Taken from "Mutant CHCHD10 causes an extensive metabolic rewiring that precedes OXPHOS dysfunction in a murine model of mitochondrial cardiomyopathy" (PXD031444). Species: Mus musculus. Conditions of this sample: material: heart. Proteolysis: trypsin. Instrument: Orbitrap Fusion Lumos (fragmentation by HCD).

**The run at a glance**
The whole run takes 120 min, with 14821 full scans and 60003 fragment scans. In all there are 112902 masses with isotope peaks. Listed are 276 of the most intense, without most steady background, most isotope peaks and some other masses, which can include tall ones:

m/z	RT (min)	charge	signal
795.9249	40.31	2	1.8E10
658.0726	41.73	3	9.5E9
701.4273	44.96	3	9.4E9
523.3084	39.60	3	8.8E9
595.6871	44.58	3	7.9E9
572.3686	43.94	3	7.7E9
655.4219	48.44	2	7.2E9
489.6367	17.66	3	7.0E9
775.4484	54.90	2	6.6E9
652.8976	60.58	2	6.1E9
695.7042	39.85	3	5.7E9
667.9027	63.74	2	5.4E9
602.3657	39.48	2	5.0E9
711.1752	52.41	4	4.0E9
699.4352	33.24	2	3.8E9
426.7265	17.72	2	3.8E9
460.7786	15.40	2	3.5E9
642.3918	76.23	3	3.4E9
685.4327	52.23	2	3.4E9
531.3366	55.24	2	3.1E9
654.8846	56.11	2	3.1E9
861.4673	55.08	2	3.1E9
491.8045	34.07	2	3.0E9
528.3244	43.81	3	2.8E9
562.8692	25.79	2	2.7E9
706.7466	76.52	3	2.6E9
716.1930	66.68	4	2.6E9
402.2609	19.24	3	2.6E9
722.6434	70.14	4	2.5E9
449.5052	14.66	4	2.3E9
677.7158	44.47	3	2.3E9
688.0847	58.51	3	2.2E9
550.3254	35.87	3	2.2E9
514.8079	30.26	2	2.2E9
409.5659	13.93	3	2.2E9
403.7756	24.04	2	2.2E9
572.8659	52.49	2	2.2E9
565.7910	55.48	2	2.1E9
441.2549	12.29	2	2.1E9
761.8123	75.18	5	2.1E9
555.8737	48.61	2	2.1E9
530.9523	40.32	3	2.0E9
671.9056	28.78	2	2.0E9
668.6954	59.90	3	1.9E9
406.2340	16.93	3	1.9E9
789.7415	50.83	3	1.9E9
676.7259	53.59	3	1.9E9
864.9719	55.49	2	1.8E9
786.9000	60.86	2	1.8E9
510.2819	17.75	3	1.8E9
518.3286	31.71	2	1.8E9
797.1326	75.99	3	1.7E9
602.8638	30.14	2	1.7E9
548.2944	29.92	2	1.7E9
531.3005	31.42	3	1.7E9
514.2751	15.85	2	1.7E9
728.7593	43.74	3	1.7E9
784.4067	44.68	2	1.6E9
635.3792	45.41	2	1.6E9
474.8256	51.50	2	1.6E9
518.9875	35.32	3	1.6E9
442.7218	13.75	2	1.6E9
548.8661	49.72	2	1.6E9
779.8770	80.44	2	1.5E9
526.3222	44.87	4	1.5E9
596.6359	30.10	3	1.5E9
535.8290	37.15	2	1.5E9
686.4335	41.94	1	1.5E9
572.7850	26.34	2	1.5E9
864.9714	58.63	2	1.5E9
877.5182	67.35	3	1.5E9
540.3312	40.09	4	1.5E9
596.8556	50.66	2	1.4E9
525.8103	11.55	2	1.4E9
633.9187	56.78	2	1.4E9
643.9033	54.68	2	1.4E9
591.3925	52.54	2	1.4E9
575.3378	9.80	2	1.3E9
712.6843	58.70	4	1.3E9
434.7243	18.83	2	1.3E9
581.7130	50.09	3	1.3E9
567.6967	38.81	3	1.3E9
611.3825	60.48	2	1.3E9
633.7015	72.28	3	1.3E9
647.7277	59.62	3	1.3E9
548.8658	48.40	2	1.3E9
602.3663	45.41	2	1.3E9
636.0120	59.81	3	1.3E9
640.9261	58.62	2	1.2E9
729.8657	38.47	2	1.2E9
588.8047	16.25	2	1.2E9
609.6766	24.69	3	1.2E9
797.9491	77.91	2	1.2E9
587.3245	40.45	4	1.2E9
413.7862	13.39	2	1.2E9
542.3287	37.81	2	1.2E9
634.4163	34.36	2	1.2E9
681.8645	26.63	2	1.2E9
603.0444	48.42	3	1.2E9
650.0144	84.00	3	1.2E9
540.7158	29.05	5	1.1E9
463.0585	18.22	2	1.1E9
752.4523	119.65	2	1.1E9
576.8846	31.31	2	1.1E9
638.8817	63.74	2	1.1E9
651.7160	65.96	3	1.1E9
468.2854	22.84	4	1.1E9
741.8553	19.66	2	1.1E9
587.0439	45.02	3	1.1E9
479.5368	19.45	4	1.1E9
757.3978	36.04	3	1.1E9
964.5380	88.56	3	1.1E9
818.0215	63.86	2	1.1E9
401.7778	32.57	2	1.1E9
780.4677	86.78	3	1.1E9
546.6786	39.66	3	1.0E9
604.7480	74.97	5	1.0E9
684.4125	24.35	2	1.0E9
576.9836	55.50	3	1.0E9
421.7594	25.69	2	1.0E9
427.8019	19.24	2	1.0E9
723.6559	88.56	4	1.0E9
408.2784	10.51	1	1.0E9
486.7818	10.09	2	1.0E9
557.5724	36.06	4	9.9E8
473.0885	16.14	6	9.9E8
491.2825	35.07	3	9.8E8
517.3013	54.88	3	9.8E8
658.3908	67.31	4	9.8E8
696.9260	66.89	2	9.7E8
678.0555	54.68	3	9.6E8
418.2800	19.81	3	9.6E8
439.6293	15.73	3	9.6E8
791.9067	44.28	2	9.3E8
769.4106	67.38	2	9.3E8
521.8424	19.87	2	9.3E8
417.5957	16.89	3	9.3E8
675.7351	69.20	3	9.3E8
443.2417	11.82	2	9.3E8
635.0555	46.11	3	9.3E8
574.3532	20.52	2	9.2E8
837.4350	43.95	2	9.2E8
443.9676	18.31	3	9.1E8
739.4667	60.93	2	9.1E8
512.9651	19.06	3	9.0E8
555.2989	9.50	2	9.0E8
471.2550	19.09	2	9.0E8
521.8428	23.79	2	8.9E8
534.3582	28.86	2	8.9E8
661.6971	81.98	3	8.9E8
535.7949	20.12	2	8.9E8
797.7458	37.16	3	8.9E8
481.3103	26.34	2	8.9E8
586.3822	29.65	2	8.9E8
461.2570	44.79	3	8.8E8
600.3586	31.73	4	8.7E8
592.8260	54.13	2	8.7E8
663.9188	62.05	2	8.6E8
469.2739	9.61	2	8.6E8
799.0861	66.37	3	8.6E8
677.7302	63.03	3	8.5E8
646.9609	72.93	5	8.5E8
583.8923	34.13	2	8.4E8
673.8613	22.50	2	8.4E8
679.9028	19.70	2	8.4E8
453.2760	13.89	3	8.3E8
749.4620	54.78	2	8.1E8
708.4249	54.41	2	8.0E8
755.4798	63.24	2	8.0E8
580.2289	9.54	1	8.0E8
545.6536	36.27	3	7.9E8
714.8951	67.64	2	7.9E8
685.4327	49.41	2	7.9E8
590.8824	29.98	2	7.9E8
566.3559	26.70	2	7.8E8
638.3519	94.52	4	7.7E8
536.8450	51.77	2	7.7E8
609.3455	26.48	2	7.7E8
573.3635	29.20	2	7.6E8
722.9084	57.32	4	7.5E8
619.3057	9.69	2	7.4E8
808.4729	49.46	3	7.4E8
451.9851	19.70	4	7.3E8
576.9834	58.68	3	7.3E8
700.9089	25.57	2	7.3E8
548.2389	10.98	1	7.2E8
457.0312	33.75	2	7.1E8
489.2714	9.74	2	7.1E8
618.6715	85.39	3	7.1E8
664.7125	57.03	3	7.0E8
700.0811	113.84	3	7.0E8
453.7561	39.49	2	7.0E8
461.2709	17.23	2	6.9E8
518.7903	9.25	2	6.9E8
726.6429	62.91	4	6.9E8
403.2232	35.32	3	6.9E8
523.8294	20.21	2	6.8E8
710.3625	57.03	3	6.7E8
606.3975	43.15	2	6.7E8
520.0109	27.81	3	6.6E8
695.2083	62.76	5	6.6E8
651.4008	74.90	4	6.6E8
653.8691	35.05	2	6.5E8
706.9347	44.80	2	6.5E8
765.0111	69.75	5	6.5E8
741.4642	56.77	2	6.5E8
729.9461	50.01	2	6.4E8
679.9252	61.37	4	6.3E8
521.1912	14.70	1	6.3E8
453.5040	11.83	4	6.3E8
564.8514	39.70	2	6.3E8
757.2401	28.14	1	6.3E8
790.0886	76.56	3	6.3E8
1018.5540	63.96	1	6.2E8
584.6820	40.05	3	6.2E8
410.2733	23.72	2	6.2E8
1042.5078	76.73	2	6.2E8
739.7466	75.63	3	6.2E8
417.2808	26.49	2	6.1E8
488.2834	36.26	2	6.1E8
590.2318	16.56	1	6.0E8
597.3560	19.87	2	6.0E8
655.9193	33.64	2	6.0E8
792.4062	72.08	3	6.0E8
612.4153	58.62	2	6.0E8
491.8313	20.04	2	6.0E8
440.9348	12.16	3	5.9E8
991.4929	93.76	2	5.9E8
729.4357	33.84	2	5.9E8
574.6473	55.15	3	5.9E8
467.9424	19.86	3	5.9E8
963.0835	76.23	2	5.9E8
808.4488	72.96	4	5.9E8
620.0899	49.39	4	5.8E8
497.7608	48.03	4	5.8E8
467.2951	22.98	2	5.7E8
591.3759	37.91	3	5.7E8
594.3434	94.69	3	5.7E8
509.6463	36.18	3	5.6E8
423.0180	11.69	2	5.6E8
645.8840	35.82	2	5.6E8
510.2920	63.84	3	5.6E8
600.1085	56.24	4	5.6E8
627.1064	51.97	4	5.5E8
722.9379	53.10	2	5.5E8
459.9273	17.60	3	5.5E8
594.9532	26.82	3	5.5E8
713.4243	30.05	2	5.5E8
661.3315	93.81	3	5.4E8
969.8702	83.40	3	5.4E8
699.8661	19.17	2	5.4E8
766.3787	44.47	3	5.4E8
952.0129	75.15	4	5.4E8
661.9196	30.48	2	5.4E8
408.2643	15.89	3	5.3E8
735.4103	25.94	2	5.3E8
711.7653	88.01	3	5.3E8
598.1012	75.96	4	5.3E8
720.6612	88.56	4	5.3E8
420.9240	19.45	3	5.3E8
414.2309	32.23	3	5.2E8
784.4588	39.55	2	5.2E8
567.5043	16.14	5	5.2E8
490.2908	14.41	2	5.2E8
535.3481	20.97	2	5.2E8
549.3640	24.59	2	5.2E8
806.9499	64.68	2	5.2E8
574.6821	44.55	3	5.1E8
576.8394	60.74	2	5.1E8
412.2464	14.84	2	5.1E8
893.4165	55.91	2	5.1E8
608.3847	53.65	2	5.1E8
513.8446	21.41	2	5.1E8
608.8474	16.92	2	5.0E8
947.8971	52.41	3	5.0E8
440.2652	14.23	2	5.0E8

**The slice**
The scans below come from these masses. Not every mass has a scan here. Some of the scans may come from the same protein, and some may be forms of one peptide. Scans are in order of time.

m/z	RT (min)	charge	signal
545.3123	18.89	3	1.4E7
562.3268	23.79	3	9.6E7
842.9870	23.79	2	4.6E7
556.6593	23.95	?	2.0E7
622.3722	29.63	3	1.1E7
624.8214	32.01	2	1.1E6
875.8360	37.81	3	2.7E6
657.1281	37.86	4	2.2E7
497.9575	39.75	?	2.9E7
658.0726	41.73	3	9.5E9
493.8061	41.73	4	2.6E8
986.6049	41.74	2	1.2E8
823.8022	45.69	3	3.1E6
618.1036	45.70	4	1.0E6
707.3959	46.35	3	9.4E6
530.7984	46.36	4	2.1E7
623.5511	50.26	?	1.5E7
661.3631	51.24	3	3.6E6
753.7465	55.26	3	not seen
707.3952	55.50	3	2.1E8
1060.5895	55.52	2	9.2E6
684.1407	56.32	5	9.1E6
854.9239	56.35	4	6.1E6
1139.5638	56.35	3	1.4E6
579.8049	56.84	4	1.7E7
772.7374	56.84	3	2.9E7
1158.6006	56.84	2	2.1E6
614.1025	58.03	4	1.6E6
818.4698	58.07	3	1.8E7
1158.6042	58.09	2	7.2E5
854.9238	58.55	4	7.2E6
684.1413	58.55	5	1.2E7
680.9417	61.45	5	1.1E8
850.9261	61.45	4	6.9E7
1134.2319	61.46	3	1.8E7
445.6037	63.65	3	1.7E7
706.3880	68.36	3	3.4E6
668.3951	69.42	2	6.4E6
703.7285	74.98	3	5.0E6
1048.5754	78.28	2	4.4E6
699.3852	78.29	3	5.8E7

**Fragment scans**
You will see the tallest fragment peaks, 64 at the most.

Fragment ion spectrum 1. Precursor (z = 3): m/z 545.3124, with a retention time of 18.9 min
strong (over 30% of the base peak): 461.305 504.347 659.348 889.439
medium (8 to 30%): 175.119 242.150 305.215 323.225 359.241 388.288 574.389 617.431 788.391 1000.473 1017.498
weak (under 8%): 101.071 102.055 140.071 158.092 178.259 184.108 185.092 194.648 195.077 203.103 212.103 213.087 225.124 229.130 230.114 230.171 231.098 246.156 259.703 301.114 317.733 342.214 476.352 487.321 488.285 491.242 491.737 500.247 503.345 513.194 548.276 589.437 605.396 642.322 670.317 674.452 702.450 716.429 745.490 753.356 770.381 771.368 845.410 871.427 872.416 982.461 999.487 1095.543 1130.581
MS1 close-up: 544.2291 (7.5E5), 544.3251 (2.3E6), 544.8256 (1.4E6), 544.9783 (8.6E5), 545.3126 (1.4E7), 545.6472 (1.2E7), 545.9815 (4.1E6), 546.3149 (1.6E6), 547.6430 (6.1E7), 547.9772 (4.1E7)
Peak assignments: 175.119 -> y1; 246.156 -> y2; 359.241 -> y3; 488.285 -> y4; 659.348 -> y6; 788.391 -> y7; 889.439 -> y8; 1017.498 -> y9; 1130.581 -> y10; 504.347 -> b2; 617.431 -> b3; 745.490 -> b4; 158.092 -> y1-NH3; 229.130 -> y2-NH3; 342.214 -> y3-NH3; 642.322 -> y6-NH3; 770.381 -> y7-H2O; 771.368 -> y7-NH3; 871.427 -> y8-H2O; 872.416 -> y8-NH3; 999.487 -> y9-H2O; 1000.473 -> y9-NH3; 500.247 -> y9-H2O^2; 487.321 -> b2-NH3; 476.352 -> a2; 589.437 -> a3; 203.103 -> TE-CO internal; 212.103 -> QT-H2O internal; 213.087 -> TE-H2O internal; 230.114 -> QT internal; 231.098 -> TE internal; 242.150 -> LQ internal; 301.114 -> ENG internal; 674.452 -> K[TMTpro]LQ internal; 101.071 -> Q immonium; 102.055 -> E immonium; 305.215 -> cleaved tag
Candidates: {"AK[TMTpro]LQTENGELAR": 0.99}
From: Myosin-6 (Myh6, Q02566)

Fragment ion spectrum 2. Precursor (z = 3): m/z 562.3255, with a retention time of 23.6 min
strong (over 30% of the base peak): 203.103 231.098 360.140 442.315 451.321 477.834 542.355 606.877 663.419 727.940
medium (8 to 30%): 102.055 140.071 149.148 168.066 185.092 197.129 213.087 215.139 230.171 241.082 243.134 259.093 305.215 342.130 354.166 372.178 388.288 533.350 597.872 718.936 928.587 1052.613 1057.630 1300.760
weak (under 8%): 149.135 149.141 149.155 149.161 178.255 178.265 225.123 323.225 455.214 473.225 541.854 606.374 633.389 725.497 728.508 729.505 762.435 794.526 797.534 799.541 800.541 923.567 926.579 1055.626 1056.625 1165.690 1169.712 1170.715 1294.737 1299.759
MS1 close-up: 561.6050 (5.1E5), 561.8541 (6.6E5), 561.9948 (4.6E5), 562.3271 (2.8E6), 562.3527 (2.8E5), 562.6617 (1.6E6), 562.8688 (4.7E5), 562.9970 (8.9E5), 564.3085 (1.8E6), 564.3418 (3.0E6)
Peak assignments: 451.321 -> y1; 442.315 -> y2^2; 477.834 -> y3^2; 542.355 -> y4^2; 606.877 -> y5^2; 663.419 -> y6^2; 727.940 -> y7^2; 231.098 -> b2; 360.140 -> b3; 473.225 -> b4; 533.350 -> y4-H2O^2; 597.872 -> y5-H2O^2; 718.936 -> y7-H2O^2; 213.087 -> b2-H2O; 342.130 -> b3-H2O; 455.214 -> b4-H2O; 203.103 -> a2; 215.139 -> EL-CO internal; 225.123 -> EL-H2O internal; 241.082 -> EE-H2O internal; 243.134 -> EL internal; 259.093 -> EE internal; 354.166 -> EEL-H2O internal; 372.178 -> EEL internal; 633.389 -> EAK[TMTpro] internal; 762.435 -> EEAK[TMTpro] internal; 102.055 -> E immonium; 305.215 -> cleaved tag
Candidates: {"TEELEEAK[TMTpro]K[TMTpro]": 0.99}
From: Myosin-6 (Myh6, Q02566) (or a close relative)

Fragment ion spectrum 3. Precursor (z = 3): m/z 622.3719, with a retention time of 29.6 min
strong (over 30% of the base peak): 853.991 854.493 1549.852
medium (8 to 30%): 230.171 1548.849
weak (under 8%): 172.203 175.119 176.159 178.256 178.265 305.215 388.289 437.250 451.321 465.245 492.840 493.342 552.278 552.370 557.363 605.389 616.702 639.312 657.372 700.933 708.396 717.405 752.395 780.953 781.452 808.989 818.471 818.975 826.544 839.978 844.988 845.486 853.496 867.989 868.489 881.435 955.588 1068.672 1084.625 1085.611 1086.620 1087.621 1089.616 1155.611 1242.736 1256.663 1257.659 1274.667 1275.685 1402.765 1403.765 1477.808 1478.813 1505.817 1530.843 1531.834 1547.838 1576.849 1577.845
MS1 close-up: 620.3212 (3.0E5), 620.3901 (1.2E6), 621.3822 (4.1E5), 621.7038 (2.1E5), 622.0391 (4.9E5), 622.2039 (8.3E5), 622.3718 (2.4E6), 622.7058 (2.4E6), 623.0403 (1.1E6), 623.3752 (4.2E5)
Peak assignments: 451.321 -> y1; 552.370 -> y2; 492.840 -> y3^2; 557.363 -> y4^2; 700.933 -> y7^2; 465.245 -> b1; 552.278 -> b2; 639.312 -> b3; 752.395 -> b4; 881.435 -> b5; 657.372 -> b6^2; 605.389 -> y5-NH3^2; 437.250 -> a1; 616.702 -> p-NH3^3; 305.215 -> cleaved tag; 493.342 -> y3^2 M+1
Candidates: {"[TMTpro]-C[Carbamidomethyl]SSLEK[TMTpro]TK[TMTpro]": 0.90}
From: Myosin-6 (Myh6, Q02566) (or a close relative)

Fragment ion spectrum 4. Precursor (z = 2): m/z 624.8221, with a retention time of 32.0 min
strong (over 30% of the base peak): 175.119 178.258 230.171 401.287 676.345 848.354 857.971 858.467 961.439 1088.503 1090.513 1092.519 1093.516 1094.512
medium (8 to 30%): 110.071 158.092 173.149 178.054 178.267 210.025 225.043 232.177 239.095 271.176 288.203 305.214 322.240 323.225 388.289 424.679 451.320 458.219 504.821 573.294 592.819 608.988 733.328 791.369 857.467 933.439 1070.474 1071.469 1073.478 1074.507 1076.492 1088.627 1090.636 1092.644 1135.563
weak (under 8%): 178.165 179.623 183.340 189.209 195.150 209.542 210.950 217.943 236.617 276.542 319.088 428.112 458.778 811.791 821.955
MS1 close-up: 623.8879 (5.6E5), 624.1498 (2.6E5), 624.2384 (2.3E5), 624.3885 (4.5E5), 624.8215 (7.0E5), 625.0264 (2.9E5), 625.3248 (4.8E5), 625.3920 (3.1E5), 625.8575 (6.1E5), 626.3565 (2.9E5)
Peak assignments: 175.119 -> y1; 288.203 -> y2; 401.287 -> y3; 676.345 -> y5; 791.369 -> y6; 573.294 -> b2; 733.328 -> b3; 848.354 -> b4; 424.679 -> b4^2; 961.439 -> b5; 158.092 -> y1-NH3; 271.176 -> y2-NH3; 933.439 -> a5; 110.071 -> H immonium; 305.214 -> cleaved tag
Candidates: {"[TMTpro]-H[Oxidation]DC[Carbamidomethyl]DLLR": 0.90}
From: Myosin-6 (Myh6, Q02566) (or a close relative)

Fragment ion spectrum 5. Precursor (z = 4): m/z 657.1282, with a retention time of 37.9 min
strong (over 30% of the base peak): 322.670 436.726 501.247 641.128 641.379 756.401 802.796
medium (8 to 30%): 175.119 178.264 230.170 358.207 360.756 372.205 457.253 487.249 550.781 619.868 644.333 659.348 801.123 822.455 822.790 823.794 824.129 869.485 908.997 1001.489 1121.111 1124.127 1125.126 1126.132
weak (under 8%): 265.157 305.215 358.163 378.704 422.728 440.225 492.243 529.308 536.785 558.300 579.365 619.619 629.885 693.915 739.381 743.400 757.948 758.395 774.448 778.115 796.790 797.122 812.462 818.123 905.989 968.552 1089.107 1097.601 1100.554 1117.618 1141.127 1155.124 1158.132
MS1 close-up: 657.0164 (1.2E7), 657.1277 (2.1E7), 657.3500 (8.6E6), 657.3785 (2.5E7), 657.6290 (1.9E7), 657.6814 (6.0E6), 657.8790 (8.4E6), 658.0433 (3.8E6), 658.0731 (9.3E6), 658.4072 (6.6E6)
Peak assignments: 175.119 -> y1; 360.756 -> y3^2; 579.365 -> b5^2; 629.885 -> b6^2; 693.915 -> b7^2; 757.948 -> b8^2; 1124.127 -> y13-NH3^2; 822.455 -> b9-H2O^2; 641.128 -> p-CH4SO^4; 305.215 -> cleaved tag; 641.379 -> p-CH4SO^4 M+1
Candidates: {"[TMTpro]-GK[TMTpro]LSYTQQM[Oxidation]EDLK[TMTpro]R": 0.90}
From: Myosin-6 (Myh6, Q02566)
Further peaks fit a co-eluting peptide: [TMTpro]-SHDVEEVLPTTPANR, charge 3, m/z 657.02; its peaks: 457.253 -> y4; 529.308 -> b2; 558.300 -> y5; 644.333 -> b3; 659.348 -> y6; 743.400 -> b4; 756.401 -> y7; 869.485 -> y8; 968.552 -> y9; 1001.489 -> b6; 1097.601 -> y10; 1100.554 -> b7

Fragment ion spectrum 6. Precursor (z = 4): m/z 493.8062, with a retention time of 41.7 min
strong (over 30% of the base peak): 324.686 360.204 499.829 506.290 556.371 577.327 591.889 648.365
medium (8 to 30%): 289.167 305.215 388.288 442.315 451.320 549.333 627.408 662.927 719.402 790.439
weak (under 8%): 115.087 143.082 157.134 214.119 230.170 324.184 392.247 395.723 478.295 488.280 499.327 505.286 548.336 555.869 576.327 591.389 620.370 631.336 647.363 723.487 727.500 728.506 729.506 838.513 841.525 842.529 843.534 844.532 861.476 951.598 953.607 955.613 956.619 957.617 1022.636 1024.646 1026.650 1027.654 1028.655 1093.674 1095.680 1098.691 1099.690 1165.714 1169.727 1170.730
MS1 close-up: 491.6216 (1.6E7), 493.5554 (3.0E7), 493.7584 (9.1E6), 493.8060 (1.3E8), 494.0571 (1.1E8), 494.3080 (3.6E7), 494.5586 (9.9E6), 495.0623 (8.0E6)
Peak assignments: 451.320 -> y1; 442.315 -> y2^2; 499.829 -> y3^2; 556.371 -> y4^2; 591.889 -> y5^2; 627.408 -> y6^2; 662.927 -> y7^2; 392.247 -> b1; 506.290 -> b2; 577.327 -> b3; 648.365 -> b4; 719.402 -> b5; 790.439 -> b6; 861.476 -> b7; 488.280 -> b2-H2O; 631.336 -> b4-NH3; 478.295 -> a2; 549.333 -> a3; 620.370 -> a4; 115.087 -> AA-CO internal; 143.082 -> AA internal; 214.119 -> AAA internal; 548.336 -> DK[TMTpro] internal; 305.215 -> cleaved tag
Candidates: {"[TMTpro]-SNAAAAALDK[TMTpro]K[TMTpro]": 0.99}
From: Myosin-6 (Myh6, Q02566) (or a close relative)

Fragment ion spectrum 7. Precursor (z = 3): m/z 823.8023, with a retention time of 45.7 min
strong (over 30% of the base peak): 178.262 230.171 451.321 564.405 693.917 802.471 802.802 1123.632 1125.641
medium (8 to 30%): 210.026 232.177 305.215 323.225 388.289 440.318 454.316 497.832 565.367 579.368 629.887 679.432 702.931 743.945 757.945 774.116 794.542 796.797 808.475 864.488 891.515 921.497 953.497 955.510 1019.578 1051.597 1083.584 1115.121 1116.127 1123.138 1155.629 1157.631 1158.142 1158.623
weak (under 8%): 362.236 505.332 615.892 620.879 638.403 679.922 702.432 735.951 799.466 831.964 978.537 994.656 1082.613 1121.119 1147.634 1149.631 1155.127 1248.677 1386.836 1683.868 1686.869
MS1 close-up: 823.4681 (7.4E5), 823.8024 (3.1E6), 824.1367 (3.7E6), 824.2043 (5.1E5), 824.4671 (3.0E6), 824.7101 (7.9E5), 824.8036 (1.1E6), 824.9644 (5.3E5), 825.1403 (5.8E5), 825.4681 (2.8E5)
Relative to scan 5, the neutral mass is about 156.10 Da lighter. Shared peaks include that scan's b5^2, b6^2, b7^2 and b8^2.
Peak assignments: 451.321 -> y1; 564.405 -> y2; 679.432 -> y3; 808.475 -> y4; 955.510 -> y5; 362.236 -> b1; 794.542 -> b2; 454.316 -> b3^2; 994.656 -> b4; 497.832 -> b4^2; 579.368 -> b5^2; 629.887 -> b6^2; 1386.836 -> b7; 693.917 -> b7^2; 757.945 -> b8^2; 953.497 -> b11^2; 891.515 -> y5-CH4SO; 1019.578 -> y6-CH4SO; 1147.634 -> y7-CH4SO; 1248.677 -> y8-CH4SO; 620.879 -> b6-H2O^2; 802.471 -> p-CH4SO^3; 305.215 -> cleaved tag
Candidates: {"[TMTpro]-GK[TMTpro]LSYTQQM[Oxidation]EDLK[TMTpro]": 0.99}
From: Myosin-6 (Myh6, Q02566)

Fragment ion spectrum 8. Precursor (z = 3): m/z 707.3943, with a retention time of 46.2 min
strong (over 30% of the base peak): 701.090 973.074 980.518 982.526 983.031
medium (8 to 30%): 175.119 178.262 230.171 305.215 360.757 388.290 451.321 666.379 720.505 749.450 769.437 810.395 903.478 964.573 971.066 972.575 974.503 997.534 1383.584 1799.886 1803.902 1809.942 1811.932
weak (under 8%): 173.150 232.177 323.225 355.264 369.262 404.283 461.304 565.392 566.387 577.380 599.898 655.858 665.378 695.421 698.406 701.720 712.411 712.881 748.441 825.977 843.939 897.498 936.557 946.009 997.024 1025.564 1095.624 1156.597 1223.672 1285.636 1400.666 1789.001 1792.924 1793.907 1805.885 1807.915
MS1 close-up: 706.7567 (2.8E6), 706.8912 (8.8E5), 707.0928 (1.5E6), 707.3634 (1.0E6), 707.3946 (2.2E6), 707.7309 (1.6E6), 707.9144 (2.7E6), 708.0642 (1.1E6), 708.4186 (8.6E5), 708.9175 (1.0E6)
Peak assignments: 175.119 -> y1; 720.505 -> y3; 360.757 -> y3^2; 964.573 -> y5; 1095.624 -> y6; 1223.672 -> y7; 769.437 -> b4; 897.498 -> b5; 1025.564 -> b6; 1156.597 -> b7; 1285.636 -> b8; 1400.666 -> b9; 701.720 -> p-NH3^3; 305.215 -> cleaved tag
Candidates: {"[TMTpro]-LSYTQQMEDLK[TMTpro]R": 0.90}
From: Myosin-6 (Myh6, Q02566)

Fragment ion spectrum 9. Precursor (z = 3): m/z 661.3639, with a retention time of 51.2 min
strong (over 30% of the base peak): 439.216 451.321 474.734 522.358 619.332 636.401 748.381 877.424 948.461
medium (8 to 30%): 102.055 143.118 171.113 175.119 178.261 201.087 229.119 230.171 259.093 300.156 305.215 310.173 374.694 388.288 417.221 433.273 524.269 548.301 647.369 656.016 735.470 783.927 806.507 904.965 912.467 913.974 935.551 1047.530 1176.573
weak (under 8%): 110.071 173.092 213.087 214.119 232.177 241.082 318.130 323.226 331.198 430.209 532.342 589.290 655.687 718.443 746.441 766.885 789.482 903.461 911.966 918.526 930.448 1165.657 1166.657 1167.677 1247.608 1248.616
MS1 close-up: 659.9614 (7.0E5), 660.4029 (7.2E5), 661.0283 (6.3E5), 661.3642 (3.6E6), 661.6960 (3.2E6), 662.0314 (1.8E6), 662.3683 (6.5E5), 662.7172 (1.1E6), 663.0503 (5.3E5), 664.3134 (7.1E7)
Peak assignments: 451.321 -> y1; 522.358 -> y2; 636.401 -> y3; 735.470 -> y4; 806.507 -> y5; 935.551 -> y6; 433.273 -> b1; 548.301 -> b2; 619.332 -> b3; 748.381 -> b4; 877.424 -> b5; 948.461 -> b6; 1047.530 -> b7; 1176.573 -> b8; 1247.608 -> b9; 718.443 -> y4-NH3; 789.482 -> y5-NH3; 918.526 -> y6-NH3; 930.448 -> b6-H2O; 655.687 -> p-NH3^3; 143.118 -> AV-CO internal; 171.113 -> AV internal; 173.092 -> AE-CO internal; 201.087 -> AE internal; 214.119 -> VN internal; 229.119 -> VE internal; 241.082 -> EE-H2O internal; 259.093 -> EE internal; 300.156 -> EAV internal; 102.055 -> E immonium; 305.215 -> cleaved tag; 656.016 -> p-NH3^3 M+1; 1248.616 -> b9 M+1
Candidates: {"[TMTpro]-QDAEEAVEAVNAK[TMTpro]": 0.99}
From: Myosin-6 (Myh6, Q02566) (or a close relative)

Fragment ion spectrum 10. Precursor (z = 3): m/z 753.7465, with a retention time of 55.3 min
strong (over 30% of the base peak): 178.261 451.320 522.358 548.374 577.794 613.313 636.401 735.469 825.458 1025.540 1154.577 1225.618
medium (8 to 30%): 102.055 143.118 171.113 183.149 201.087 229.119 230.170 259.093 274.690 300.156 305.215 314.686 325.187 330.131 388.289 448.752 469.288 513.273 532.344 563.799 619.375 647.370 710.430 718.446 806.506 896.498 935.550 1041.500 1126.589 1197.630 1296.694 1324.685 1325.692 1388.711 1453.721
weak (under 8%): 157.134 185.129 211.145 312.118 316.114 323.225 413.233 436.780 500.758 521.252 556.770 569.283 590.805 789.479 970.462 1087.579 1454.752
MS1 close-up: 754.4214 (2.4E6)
Compared with scan 9, the neutral mass is about 277.15 Da heavier. The peaks in common include that scan's y1, y2, y3, y4, y5 and y6. Shifted by that mass: that scan's b1 to 710.430 (b6 here), b2 to 825.458 (b7 here), b3 to 896.498 (b8 here), b4 to 1025.540 (b9 here), b5 to 1154.577 (b10 here).
Peak assignments: 451.320 -> y1; 522.358 -> y2; 636.401 -> y3; 735.469 -> y4; 806.506 -> y5; 935.550 -> y6; 185.129 -> b2; 469.288 -> b4; 710.430 -> b6; 825.458 -> b7; 413.233 -> b7^2; 896.498 -> b8; 448.752 -> b8^2; 1025.540 -> b9; 513.273 -> b9^2; 1154.577 -> b10; 577.794 -> b10^2; 1225.618 -> b11; 613.313 -> b11^2; 1324.685 -> b12; 1453.721 -> b13; 619.375 -> y3-NH3; 718.446 -> y4-NH3; 789.479 -> y5-NH3; 569.283 -> b10-NH3^2; 157.134 -> a2; 1126.589 -> a10; 1197.630 -> a11; 1296.694 -> a12; 143.118 -> AV-CO internal; 171.113 -> AV internal; 201.087 -> AE internal; 229.119 -> VE internal; 259.093 -> EE internal; 300.156 -> EAV internal; 312.118 -> AEE-H2O internal; 316.114 -> DAE internal; 330.131 -> AEE internal; 102.055 -> E immonium; 305.215 -> cleaved tag; 1325.692 -> b12 M+1
Candidates: {"LAQRLQDAEEAVEAVNAK[TMTpro]": 0.99}
From: Myosin-6 (Myh6, Q02566) (or a close relative)

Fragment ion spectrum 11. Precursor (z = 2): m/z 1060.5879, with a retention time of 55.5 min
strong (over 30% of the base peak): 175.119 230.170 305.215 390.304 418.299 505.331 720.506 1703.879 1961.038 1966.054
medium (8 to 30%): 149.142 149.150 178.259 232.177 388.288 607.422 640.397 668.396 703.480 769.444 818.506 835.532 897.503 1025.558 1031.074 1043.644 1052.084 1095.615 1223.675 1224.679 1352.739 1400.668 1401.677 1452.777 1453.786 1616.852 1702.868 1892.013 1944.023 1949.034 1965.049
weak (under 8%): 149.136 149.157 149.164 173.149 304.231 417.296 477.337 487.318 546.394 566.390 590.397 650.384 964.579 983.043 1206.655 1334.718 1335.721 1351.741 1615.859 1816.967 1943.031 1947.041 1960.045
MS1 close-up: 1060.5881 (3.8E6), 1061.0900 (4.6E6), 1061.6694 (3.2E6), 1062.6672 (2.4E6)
The same neutral mass as scan 8, in a different charge state, but 9 min later. Recurring here: that scan's b5, b6, b9, y1, y3, y5, y6 and y7.
Peak assignments: 175.119 -> y1; 607.422 -> y2; 720.506 -> y3; 835.532 -> y4; 964.579 -> y5; 1095.615 -> y6; 1223.675 -> y7; 1351.741 -> y8; 1452.777 -> y9; 1615.859 -> y10; 1702.868 -> y11; 418.299 -> b1; 505.331 -> b2; 668.396 -> b3; 769.444 -> b4; 897.503 -> b5; 1025.558 -> b6; 1400.668 -> b9; 590.397 -> y2-NH3; 703.480 -> y3-NH3; 818.506 -> y4-NH3; 1206.655 -> y7-NH3; 1334.718 -> y8-NH3; 487.318 -> b2-H2O; 650.384 -> b3-H2O; 390.304 -> a1; 477.337 -> a2; 640.397 -> a3; 1052.084 -> p-NH3^2; 546.394 -> LK[TMTpro] internal; 305.215 -> cleaved tag; 1224.679 -> y7 M+1; 1335.721 -> y8-NH3 M+1; 1352.739 -> y8 M+1; 1401.677 -> b9 M+1
Candidates: {"[TMTpro]-LSYTQQMEDLK[TMTpro]R": 0.99}
From: Myosin-6 (Myh6, Q02566)

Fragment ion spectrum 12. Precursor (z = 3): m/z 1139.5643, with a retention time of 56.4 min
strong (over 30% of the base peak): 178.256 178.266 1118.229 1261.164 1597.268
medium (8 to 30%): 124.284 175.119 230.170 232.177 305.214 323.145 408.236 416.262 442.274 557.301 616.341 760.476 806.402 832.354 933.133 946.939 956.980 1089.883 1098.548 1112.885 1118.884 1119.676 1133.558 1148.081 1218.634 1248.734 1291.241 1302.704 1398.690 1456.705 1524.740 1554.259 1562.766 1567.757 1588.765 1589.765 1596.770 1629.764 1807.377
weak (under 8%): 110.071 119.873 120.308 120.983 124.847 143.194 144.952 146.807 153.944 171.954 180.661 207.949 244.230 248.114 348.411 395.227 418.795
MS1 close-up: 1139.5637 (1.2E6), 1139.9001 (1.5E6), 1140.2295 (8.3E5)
Peak assignments: 175.119 -> y1; 416.262 -> y3; 616.341 -> y5; 1119.676 -> y7; 1248.734 -> y8; 442.274 -> b1; 557.301 -> b2; 832.354 -> b4; 946.939 -> b12^2; 1118.229 -> p-CH4SO^3; 1133.558 -> p-H2O^3; 110.071 -> H immonium; 305.214 -> cleaved tag
Candidates: {"[TMTpro]-HDC[Carbamidomethyl]DLLREQYEEEM[Oxidation]EAK[TMTpro]AELQR": 0.90}
From: Myosin-6 (Myh6, Q02566)

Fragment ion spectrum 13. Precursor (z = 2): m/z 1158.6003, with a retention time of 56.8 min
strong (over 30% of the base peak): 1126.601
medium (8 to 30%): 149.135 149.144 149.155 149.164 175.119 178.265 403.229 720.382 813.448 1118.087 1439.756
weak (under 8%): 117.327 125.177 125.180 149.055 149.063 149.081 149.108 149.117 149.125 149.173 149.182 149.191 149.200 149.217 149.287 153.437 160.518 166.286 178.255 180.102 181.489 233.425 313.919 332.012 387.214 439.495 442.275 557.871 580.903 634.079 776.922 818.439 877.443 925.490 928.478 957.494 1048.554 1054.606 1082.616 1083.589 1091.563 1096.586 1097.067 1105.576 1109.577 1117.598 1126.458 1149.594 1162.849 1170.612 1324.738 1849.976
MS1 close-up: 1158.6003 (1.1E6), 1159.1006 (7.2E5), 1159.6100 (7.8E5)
Peak assignments: 175.119 -> y1; 403.229 -> y3; 877.443 -> y7; 442.275 -> b1; 1082.616 -> b6; 1324.738 -> b8; 1439.756 -> b9; 720.382 -> b9^2; 776.922 -> b10^2; 957.494 -> b13^2; 813.448 -> y7-CH4SO; 928.478 -> y8-CH4SO; 1849.976 -> b13-CH4SO; 1054.606 -> a6; 1126.601 -> p-CH4SO^2; 1149.594 -> p-H2O^2
Candidates: {"[TMTpro]-HRLQNEIEDLM[Oxidation]VDVER": 0.90}
From: Myosin-6 (Myh6, Q02566) (or a close relative)

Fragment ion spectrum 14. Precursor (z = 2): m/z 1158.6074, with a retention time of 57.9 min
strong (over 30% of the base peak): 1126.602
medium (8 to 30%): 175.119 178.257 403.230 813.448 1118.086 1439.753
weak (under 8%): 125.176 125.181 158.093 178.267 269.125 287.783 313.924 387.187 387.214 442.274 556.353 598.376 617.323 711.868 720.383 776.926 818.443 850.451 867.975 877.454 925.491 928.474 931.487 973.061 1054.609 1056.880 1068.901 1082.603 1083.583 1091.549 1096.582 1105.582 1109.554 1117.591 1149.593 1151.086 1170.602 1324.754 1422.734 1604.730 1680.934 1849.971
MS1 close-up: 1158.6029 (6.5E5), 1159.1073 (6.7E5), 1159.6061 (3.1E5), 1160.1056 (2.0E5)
The same precursor as scan 13. Recurring here: that scan's b1, b6, b9, b9^2, b10^2, y1, y3 and y7.
Peak assignments: 175.119 -> y1; 403.230 -> y3; 617.323 -> y5; 877.454 -> y7; 442.274 -> b1; 598.376 -> b2; 1082.603 -> b6; 1439.753 -> b9; 720.383 -> b9^2; 776.926 -> b10^2; 850.451 -> b11^2; 158.093 -> y1-NH3; 813.448 -> y7-CH4SO; 928.474 -> y8-CH4SO; 1170.602 -> y10-CH4SO; 1422.734 -> b9-NH3; 711.868 -> b9-NH3^2; 1849.971 -> b13-CH4SO; 1054.609 -> a6; 1126.602 -> p-CH4SO^2; 1149.593 -> p-H2O^2
Candidates: {"[TMTpro]-HRLQNEIEDLM[Oxidation]VDVER": 0.99}
From: Myosin-6 (Myh6, Q02566) (or a close relative)

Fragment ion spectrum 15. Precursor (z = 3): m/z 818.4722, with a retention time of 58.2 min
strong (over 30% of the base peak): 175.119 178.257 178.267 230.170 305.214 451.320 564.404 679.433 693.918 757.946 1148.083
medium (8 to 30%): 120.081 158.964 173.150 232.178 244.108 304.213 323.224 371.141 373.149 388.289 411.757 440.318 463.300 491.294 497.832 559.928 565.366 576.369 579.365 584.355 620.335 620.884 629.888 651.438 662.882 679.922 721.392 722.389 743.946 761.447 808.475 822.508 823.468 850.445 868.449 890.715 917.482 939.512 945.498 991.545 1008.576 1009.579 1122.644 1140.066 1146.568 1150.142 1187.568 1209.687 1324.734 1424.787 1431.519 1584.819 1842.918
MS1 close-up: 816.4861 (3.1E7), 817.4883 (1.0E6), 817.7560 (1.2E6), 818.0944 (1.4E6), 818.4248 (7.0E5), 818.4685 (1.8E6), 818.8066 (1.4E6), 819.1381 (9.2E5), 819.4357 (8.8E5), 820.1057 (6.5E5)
Relative to scan 7, the neutral mass is about 15.99 Da lighter. Recurring here: that scan's b5^2, b6^2, b7^2, b8^2, y1, y2, y3 and y4. Shifted by that mass, divided by the ion's charge: that scan's b11^2 to 945.498, y5 to 939.512.
Peak assignments: 451.320 -> y1; 564.404 -> y2; 679.433 -> y3; 808.475 -> y4; 939.512 -> y5; 497.832 -> b4^2; 579.365 -> b5^2; 629.888 -> b6^2; 693.918 -> b7^2; 757.946 -> b8^2; 823.468 -> b9^2; 945.498 -> b11^2; 620.884 -> b6-H2O^2; 305.214 -> cleaved tag
Candidates: {"[TMTpro]-GK[TMTpro]LSYTQQMEDLK[TMTpro]": 0.99}
From: Myosin-6 (Myh6, Q02566)

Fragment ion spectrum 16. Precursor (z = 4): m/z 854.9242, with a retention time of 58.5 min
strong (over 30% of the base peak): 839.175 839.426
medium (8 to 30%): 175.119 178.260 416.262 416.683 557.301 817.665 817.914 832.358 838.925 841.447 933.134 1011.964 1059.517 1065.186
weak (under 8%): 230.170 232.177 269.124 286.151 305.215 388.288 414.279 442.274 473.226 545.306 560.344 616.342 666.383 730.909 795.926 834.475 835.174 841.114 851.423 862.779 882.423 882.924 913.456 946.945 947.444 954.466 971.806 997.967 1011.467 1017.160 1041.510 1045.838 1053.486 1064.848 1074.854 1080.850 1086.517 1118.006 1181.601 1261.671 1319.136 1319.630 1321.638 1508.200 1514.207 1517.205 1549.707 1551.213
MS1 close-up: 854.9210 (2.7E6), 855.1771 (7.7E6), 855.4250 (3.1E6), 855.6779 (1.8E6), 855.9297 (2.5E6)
Same neutral mass as scan 12, at another charge, but 2 min later. Shared peaks include scan 12's b1, b2, b4, b12^2, y1, y3 and y5.
Peak assignments: 175.119 -> y1; 416.262 -> y3; 545.306 -> y4; 616.342 -> y5; 560.344 -> y7^2; 442.274 -> b1; 557.301 -> b2; 832.358 -> b4; 416.683 -> b4^2; 473.226 -> b5^2; 882.423 -> b11^2; 946.945 -> b12^2; 1011.467 -> b13^2; 286.151 -> y2-NH3; 414.279 -> a1; 838.925 -> p-CH4SO^4; 305.215 -> cleaved tag; 882.924 -> b11^2 M+1; 947.444 -> b12^2 M+1; 1011.964 -> b13^2 M+1
Candidates: {"[TMTpro]-HDC[Carbamidomethyl]DLLREQYEEEM[Oxidation]EAK[TMTpro]AELQR": 0.99}
From: Myosin-6 (Myh6, Q02566)

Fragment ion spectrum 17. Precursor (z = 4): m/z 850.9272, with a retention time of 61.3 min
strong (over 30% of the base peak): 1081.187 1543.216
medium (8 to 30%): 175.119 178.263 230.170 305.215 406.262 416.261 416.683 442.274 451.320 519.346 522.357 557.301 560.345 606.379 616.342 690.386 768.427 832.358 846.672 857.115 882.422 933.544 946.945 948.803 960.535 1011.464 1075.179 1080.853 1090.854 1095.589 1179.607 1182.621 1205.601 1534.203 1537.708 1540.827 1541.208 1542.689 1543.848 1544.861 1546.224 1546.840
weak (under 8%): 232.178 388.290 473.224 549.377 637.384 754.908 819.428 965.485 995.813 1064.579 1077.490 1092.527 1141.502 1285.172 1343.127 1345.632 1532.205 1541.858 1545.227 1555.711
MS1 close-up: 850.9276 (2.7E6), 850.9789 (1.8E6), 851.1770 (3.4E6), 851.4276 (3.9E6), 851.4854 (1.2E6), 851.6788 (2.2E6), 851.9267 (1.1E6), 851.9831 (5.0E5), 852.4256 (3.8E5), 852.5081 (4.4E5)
Relative to scan 16, the neutral mass is about 15.99 Da lighter. Shared peaks include scan 16's b5^2, b11^2, b12^2, b13^2, y1, y3, y5 and y7^2.
Peak assignments: 175.119 -> y1; 416.261 -> y3; 616.342 -> y5; 560.345 -> y7^2; 690.386 -> y9^2; 754.908 -> y10^2; 819.428 -> y11^2; 965.485 -> y13^2; 1285.172 -> y18^2; 857.115 -> y18^3; 948.803 -> y20^3; 442.274 -> b1; 557.301 -> b2; 832.358 -> b4; 416.683 -> b4^2; 473.224 -> b5^2; 882.422 -> b11^2; 946.945 -> b12^2; 1011.464 -> b13^2; 1141.502 -> b15^2; 995.813 -> b19^3; 846.672 -> p-NH3^4; 305.215 -> cleaved tag
Candidates: {"[TMTpro]-HDC[Carbamidomethyl]DLLREQYEEEMEAK[TMTpro]AELQR": 0.99}
From: Myosin-6 (Myh6, Q02566)

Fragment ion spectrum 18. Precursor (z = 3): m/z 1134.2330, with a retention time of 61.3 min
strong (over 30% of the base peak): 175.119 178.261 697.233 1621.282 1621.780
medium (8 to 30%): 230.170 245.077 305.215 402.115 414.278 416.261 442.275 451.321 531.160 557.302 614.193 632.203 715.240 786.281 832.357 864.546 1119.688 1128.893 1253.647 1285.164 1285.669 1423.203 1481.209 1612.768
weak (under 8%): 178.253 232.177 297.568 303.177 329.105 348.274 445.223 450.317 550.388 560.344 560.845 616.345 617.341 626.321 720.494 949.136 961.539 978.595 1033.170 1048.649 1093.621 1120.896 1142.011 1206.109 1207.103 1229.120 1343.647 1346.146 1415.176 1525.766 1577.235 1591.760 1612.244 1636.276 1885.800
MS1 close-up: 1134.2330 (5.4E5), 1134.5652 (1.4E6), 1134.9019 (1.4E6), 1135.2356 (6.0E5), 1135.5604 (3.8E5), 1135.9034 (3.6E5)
Same neutral mass as scan 17, at another charge and at about the same time. The peaks in common include that scan's b1, b2, b4, y1, y3, y5, y7^2 and y18^2.
Peak assignments: 175.119 -> y1; 303.177 -> y2; 416.261 -> y3; 616.345 -> y5; 1048.649 -> y6; 1119.688 -> y7; 560.344 -> y7^2; 1285.164 -> y18^2; 442.275 -> b1; 557.302 -> b2; 832.357 -> b4; 414.278 -> a1; 305.215 -> cleaved tag; 1285.669 -> y18^2 M+1
Candidates: {"[TMTpro]-HDC[Carbamidomethyl]DLLREQYEEEMEAK[TMTpro]AELQR": 0.90}
From: Myosin-6 (Myh6, Q02566)

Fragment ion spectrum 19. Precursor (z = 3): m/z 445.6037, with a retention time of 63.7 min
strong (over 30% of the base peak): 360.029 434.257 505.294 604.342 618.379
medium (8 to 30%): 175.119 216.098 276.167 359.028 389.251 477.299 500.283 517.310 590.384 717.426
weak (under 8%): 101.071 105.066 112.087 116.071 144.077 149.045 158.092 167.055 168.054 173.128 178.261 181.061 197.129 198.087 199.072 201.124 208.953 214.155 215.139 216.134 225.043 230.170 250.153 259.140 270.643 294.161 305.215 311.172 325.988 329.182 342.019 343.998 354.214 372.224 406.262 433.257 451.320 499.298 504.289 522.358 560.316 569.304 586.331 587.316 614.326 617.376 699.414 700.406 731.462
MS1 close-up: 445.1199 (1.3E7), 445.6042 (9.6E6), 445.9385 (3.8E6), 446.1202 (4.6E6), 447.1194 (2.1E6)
Peak assignments: 175.119 -> y1; 276.167 -> y2; 389.251 -> y3; 517.310 -> y4; 604.342 -> y5; 717.426 -> y6; 434.257 -> b1; 505.294 -> b2; 618.379 -> b3; 731.462 -> b4; 158.092 -> y1-NH3; 259.140 -> y2-NH3; 372.224 -> y3-NH3; 499.298 -> y4-H2O; 500.283 -> y4-NH3; 250.153 -> y4-H2O^2; 586.331 -> y5-H2O; 587.316 -> y5-NH3; 294.161 -> y5-NH3^2; 699.414 -> y6-H2O; 700.406 -> y6-NH3; 406.262 -> a1; 477.299 -> a2; 590.384 -> a3; 173.128 -> IS-CO internal; 197.129 -> LT-H2O internal; 198.087 -> SQ-H2O internal; 201.124 -> IS internal; 215.139 -> LT internal; 216.098 -> SQ internal; 311.172 -> ISQ-H2O internal; 329.182 -> ISQ internal; 101.071 -> Q immonium; 112.087 -> R-NH3 immonium; 305.215 -> cleaved tag
Candidates: {"[TMTpro]-EALISQLTR": 0.99}
From: Myosin-6 (Myh6, Q02566) (or a close relative)

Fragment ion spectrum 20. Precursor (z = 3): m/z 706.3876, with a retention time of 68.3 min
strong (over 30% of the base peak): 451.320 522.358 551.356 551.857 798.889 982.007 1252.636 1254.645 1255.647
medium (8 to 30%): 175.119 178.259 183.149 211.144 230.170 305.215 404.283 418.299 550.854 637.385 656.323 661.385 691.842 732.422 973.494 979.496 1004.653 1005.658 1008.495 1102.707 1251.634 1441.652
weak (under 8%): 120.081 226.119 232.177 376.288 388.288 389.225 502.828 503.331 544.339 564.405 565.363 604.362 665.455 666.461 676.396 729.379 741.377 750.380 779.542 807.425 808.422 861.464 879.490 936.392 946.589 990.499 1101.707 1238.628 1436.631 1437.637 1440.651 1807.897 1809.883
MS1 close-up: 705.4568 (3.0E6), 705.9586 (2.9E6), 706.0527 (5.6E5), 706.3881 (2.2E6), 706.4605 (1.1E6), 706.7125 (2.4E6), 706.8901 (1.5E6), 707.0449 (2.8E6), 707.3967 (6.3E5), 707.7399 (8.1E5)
Peak assignments: 451.320 -> y1; 522.358 -> y2; 418.299 -> b1; 661.385 -> b3; 732.422 -> b4; 861.464 -> b5; 305.215 -> cleaved tag
Candidates: {"[TMTpro]-LQDAEEAVEAVNAK[TMTpro] with a sodium ion in place of a proton (+21.982 Da) (unlocalised)": 0.40}
From: Myosin-6 (Myh6, Q02566) (or a close relative), if the peptide is right

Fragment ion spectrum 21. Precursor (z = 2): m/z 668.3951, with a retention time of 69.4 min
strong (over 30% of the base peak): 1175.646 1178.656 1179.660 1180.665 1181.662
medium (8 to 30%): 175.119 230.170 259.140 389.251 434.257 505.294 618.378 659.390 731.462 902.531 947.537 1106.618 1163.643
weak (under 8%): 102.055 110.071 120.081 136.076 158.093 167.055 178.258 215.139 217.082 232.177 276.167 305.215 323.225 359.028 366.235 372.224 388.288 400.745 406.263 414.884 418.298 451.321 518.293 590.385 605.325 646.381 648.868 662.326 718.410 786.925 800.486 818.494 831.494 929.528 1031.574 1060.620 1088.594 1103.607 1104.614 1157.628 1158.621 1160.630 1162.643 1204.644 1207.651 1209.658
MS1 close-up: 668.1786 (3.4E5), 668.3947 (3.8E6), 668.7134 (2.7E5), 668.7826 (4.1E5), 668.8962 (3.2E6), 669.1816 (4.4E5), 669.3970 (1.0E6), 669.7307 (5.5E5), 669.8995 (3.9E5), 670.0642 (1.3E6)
Against scan 19, this peptide measures about 0.99 Da heavier. Recurring here: scan 19's b1, b2, b3, b4, y1, y2 and y3. Moved by the same mass: scan 19's y4 to 518.293, y5 to 605.325, y6 to 718.410.
Peak assignments: 175.119 -> y1; 276.167 -> y2; 389.251 -> y3; 518.293 -> y4; 605.325 -> y5; 718.410 -> y6; 831.494 -> y7; 902.531 -> y8; 434.257 -> b1; 505.294 -> b2; 618.378 -> b3; 731.462 -> b4; 818.494 -> b5; 947.537 -> b6; 1060.620 -> b7; 158.093 -> y1-NH3; 259.140 -> y2-NH3; 372.224 -> y3-NH3; 800.486 -> b5-H2O; 929.528 -> b6-H2O; 406.263 -> a1; 590.385 -> a3; 659.390 -> p-H2O^2; 102.055 -> E immonium; 305.215 -> cleaved tag
Candidates: {"[TMTpro]-EALISQ[Deamidated]LTR": 0.99}
From: Myosin-6 (Myh6, Q02566) (or a close relative)

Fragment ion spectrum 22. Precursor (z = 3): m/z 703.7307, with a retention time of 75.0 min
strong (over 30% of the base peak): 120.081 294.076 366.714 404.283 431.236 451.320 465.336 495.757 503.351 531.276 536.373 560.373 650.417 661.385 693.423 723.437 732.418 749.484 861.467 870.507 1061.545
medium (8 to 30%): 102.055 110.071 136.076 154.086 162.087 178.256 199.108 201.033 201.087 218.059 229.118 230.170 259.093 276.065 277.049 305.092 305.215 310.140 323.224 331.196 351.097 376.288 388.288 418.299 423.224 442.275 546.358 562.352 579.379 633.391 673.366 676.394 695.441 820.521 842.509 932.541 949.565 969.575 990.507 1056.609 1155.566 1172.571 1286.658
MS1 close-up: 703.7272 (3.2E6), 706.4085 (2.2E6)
Peak assignments: no assignments
Candidates: unassigned

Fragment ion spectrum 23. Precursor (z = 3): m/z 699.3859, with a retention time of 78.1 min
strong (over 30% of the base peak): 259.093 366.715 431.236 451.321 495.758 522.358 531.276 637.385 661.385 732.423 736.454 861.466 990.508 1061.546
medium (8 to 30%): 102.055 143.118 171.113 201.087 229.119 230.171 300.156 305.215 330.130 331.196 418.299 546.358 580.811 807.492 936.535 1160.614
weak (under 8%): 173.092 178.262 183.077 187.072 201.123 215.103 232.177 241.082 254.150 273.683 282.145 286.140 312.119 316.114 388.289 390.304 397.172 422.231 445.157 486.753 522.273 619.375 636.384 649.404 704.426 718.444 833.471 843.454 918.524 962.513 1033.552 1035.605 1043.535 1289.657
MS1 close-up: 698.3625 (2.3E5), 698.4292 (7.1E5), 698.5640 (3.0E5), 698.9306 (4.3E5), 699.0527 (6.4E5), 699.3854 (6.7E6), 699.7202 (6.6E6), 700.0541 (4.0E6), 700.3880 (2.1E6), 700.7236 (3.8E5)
Peak assignments: 451.321 -> y1; 522.358 -> y2; 637.385 -> y3; 736.454 -> y4; 807.492 -> y5; 936.535 -> y6; 1035.605 -> y7; 418.299 -> b1; 546.358 -> b2; 661.385 -> b3; 732.423 -> b4; 861.466 -> b5; 990.508 -> b6; 1061.546 -> b7; 1160.614 -> b8; 1289.657 -> b9; 619.375 -> y3-H2O; 718.444 -> y4-H2O; 918.524 -> y6-H2O; 843.454 -> b5-H2O; 1043.535 -> b7-H2O; 390.304 -> a1; 704.426 -> a4; 833.471 -> a5; 962.513 -> a6; 1033.552 -> a7; 143.118 -> AV-CO internal; 171.113 -> AV internal; 173.092 -> AE-CO internal; 183.077 -> AE-H2O internal; 187.072 -> DA internal; 201.087 -> AE internal; 201.123 -> VE-CO internal; 215.103 -> VN[Deamidated] internal; 229.119 -> VE internal; 241.082 -> EE-H2O internal; 259.093 -> EE internal; 282.145 -> EAV-H2O internal; 286.140 -> AVN[Deamidated] internal; 300.156 -> EAV internal; 312.119 -> AEE-H2O internal; 316.114 -> DAE internal; 330.130 -> AEE internal; 445.157 -> DAEE internal; 102.055 -> E immonium; 305.215 -> cleaved tag
Candidates: {"[TMTpro]-LQDAEEAVEAVN[Deamidated]AK[TMTpro]": 0.99}
From: Myosin-6 (Myh6, Q02566) (or a close relative)

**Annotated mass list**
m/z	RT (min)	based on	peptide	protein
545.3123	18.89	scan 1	AK[TMTpro]LQTENGELAR	Myh6
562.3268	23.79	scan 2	TEELEEAK[TMTpro]K[TMTpro]	Myh6 (or a close relative)
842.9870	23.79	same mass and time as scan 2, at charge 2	TEELEEAK[TMTpro]K[TMTpro]	Myh6 (or a close relative)
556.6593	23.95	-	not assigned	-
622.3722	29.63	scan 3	[TMTpro]-C[Carbamidomethyl]SSLEK[TMTpro]TK[TMTpro]	Myh6 (or a close relative)
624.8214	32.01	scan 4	[TMTpro]-H[Oxidation]DC[Carbamidomethyl]DLLR	Myh6 (or a close relative)
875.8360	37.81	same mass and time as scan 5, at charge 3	[TMTpro]-GK[TMTpro]LSYTQQM[Oxidation]EDLK[TMTpro]R	Myh6
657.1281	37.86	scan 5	[TMTpro]-GK[TMTpro]LSYTQQM[Oxidation]EDLK[TMTpro]R	Myh6
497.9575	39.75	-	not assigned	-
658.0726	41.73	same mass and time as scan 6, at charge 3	[TMTpro]-SNAAAAALDK[TMTpro]K[TMTpro]	Myh6 (or a close relative)
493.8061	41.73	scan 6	[TMTpro]-SNAAAAALDK[TMTpro]K[TMTpro]	Myh6 (or a close relative)
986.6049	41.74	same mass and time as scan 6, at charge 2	[TMTpro]-SNAAAAALDK[TMTpro]K[TMTpro]	Myh6 (or a close relative)
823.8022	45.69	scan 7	[TMTpro]-GK[TMTpro]LSYTQQM[Oxidation]EDLK[TMTpro]	Myh6
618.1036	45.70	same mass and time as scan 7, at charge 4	[TMTpro]-GK[TMTpro]LSYTQQM[Oxidation]EDLK[TMTpro]	Myh6
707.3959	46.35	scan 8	[TMTpro]-LSYTQQMEDLK[TMTpro]R	Myh6
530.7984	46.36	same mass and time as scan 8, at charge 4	[TMTpro]-LSYTQQMEDLK[TMTpro]R	Myh6
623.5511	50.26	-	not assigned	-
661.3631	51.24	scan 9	[TMTpro]-QDAEEAVEAVNAK[TMTpro]	Myh6 (or a close relative)
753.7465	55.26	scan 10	LAQRLQDAEEAVEAVNAK[TMTpro]	Myh6 (or a close relative)
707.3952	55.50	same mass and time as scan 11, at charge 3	[TMTpro]-LSYTQQMEDLK[TMTpro]R	Myh6
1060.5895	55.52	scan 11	[TMTpro]-LSYTQQMEDLK[TMTpro]R	Myh6
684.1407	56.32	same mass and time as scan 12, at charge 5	[TMTpro]-HDC[Carbamidomethyl]DLLREQYEEEM[Oxidation]EAK[TMTpro]AELQR	Myh6
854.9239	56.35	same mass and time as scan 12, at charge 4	[TMTpro]-HDC[Carbamidomethyl]DLLREQYEEEM[Oxidation]EAK[TMTpro]AELQR	Myh6
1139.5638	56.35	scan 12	[TMTpro]-HDC[Carbamidomethyl]DLLREQYEEEM[Oxidation]EAK[TMTpro]AELQR	Myh6
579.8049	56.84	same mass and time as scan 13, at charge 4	[TMTpro]-HRLQNEIEDLM[Oxidation]VDVER	Myh6 (or a close relative)
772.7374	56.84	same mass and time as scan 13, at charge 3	[TMTpro]-HRLQNEIEDLM[Oxidation]VDVER	Myh6 (or a close relative)
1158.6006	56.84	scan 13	[TMTpro]-HRLQNEIEDLM[Oxidation]VDVER	Myh6 (or a close relative)
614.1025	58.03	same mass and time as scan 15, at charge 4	[TMTpro]-GK[TMTpro]LSYTQQMEDLK[TMTpro]	Myh6
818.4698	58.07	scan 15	[TMTpro]-GK[TMTpro]LSYTQQMEDLK[TMTpro]	Myh6
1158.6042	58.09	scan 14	[TMTpro]-HRLQNEIEDLM[Oxidation]VDVER	Myh6 (or a close relative)
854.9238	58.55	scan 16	[TMTpro]-HDC[Carbamidomethyl]DLLREQYEEEM[Oxidation]EAK[TMTpro]AELQR	Myh6
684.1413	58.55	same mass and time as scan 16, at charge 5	[TMTpro]-HDC[Carbamidomethyl]DLLREQYEEEM[Oxidation]EAK[TMTpro]AELQR	Myh6
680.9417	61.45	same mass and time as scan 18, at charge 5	[TMTpro]-HDC[Carbamidomethyl]DLLREQYEEEMEAK[TMTpro]AELQR	Myh6
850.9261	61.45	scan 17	[TMTpro]-HDC[Carbamidomethyl]DLLREQYEEEMEAK[TMTpro]AELQR	Myh6
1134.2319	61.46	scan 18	[TMTpro]-HDC[Carbamidomethyl]DLLREQYEEEMEAK[TMTpro]AELQR	Myh6
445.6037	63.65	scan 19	[TMTpro]-EALISQLTR	Myh6 (or a close relative)
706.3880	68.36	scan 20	[TMTpro]-LQDAEEAVEAVNAK[TMTpro] plus a sodium ion in place of a proton (+21.982 Da), site not determined (only a guess)	Myh6 (or a close relative), if the peptide is right
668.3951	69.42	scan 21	[TMTpro]-EALISQ[Deamidated]LTR	Myh6 (or a close relative)
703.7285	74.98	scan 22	not assigned	-
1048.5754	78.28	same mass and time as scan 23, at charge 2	[TMTpro]-LQDAEEAVEAVN[Deamidated]AK[TMTpro]	Myh6 (or a close relative)
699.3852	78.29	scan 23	[TMTpro]-LQDAEEAVEAVN[Deamidated]AK[TMTpro]	Myh6 (or a close relative)

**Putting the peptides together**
- Scans 1, 2, 3, 4, 5, 6, 7, 8, 9, 10, 11, 12, 13, 14, 15, 16, 17, 18, 19, 21 and 23: 14 peptides of Myosin-6 (Myh6, Q02566). These scans cover residues 1280-1291, 1297-1319, 1340-1361, 1385-1393 and 1395-1447 of its 1938 residues. 9 of the peptides could also come from a close relative. Scan 20 may belong here too.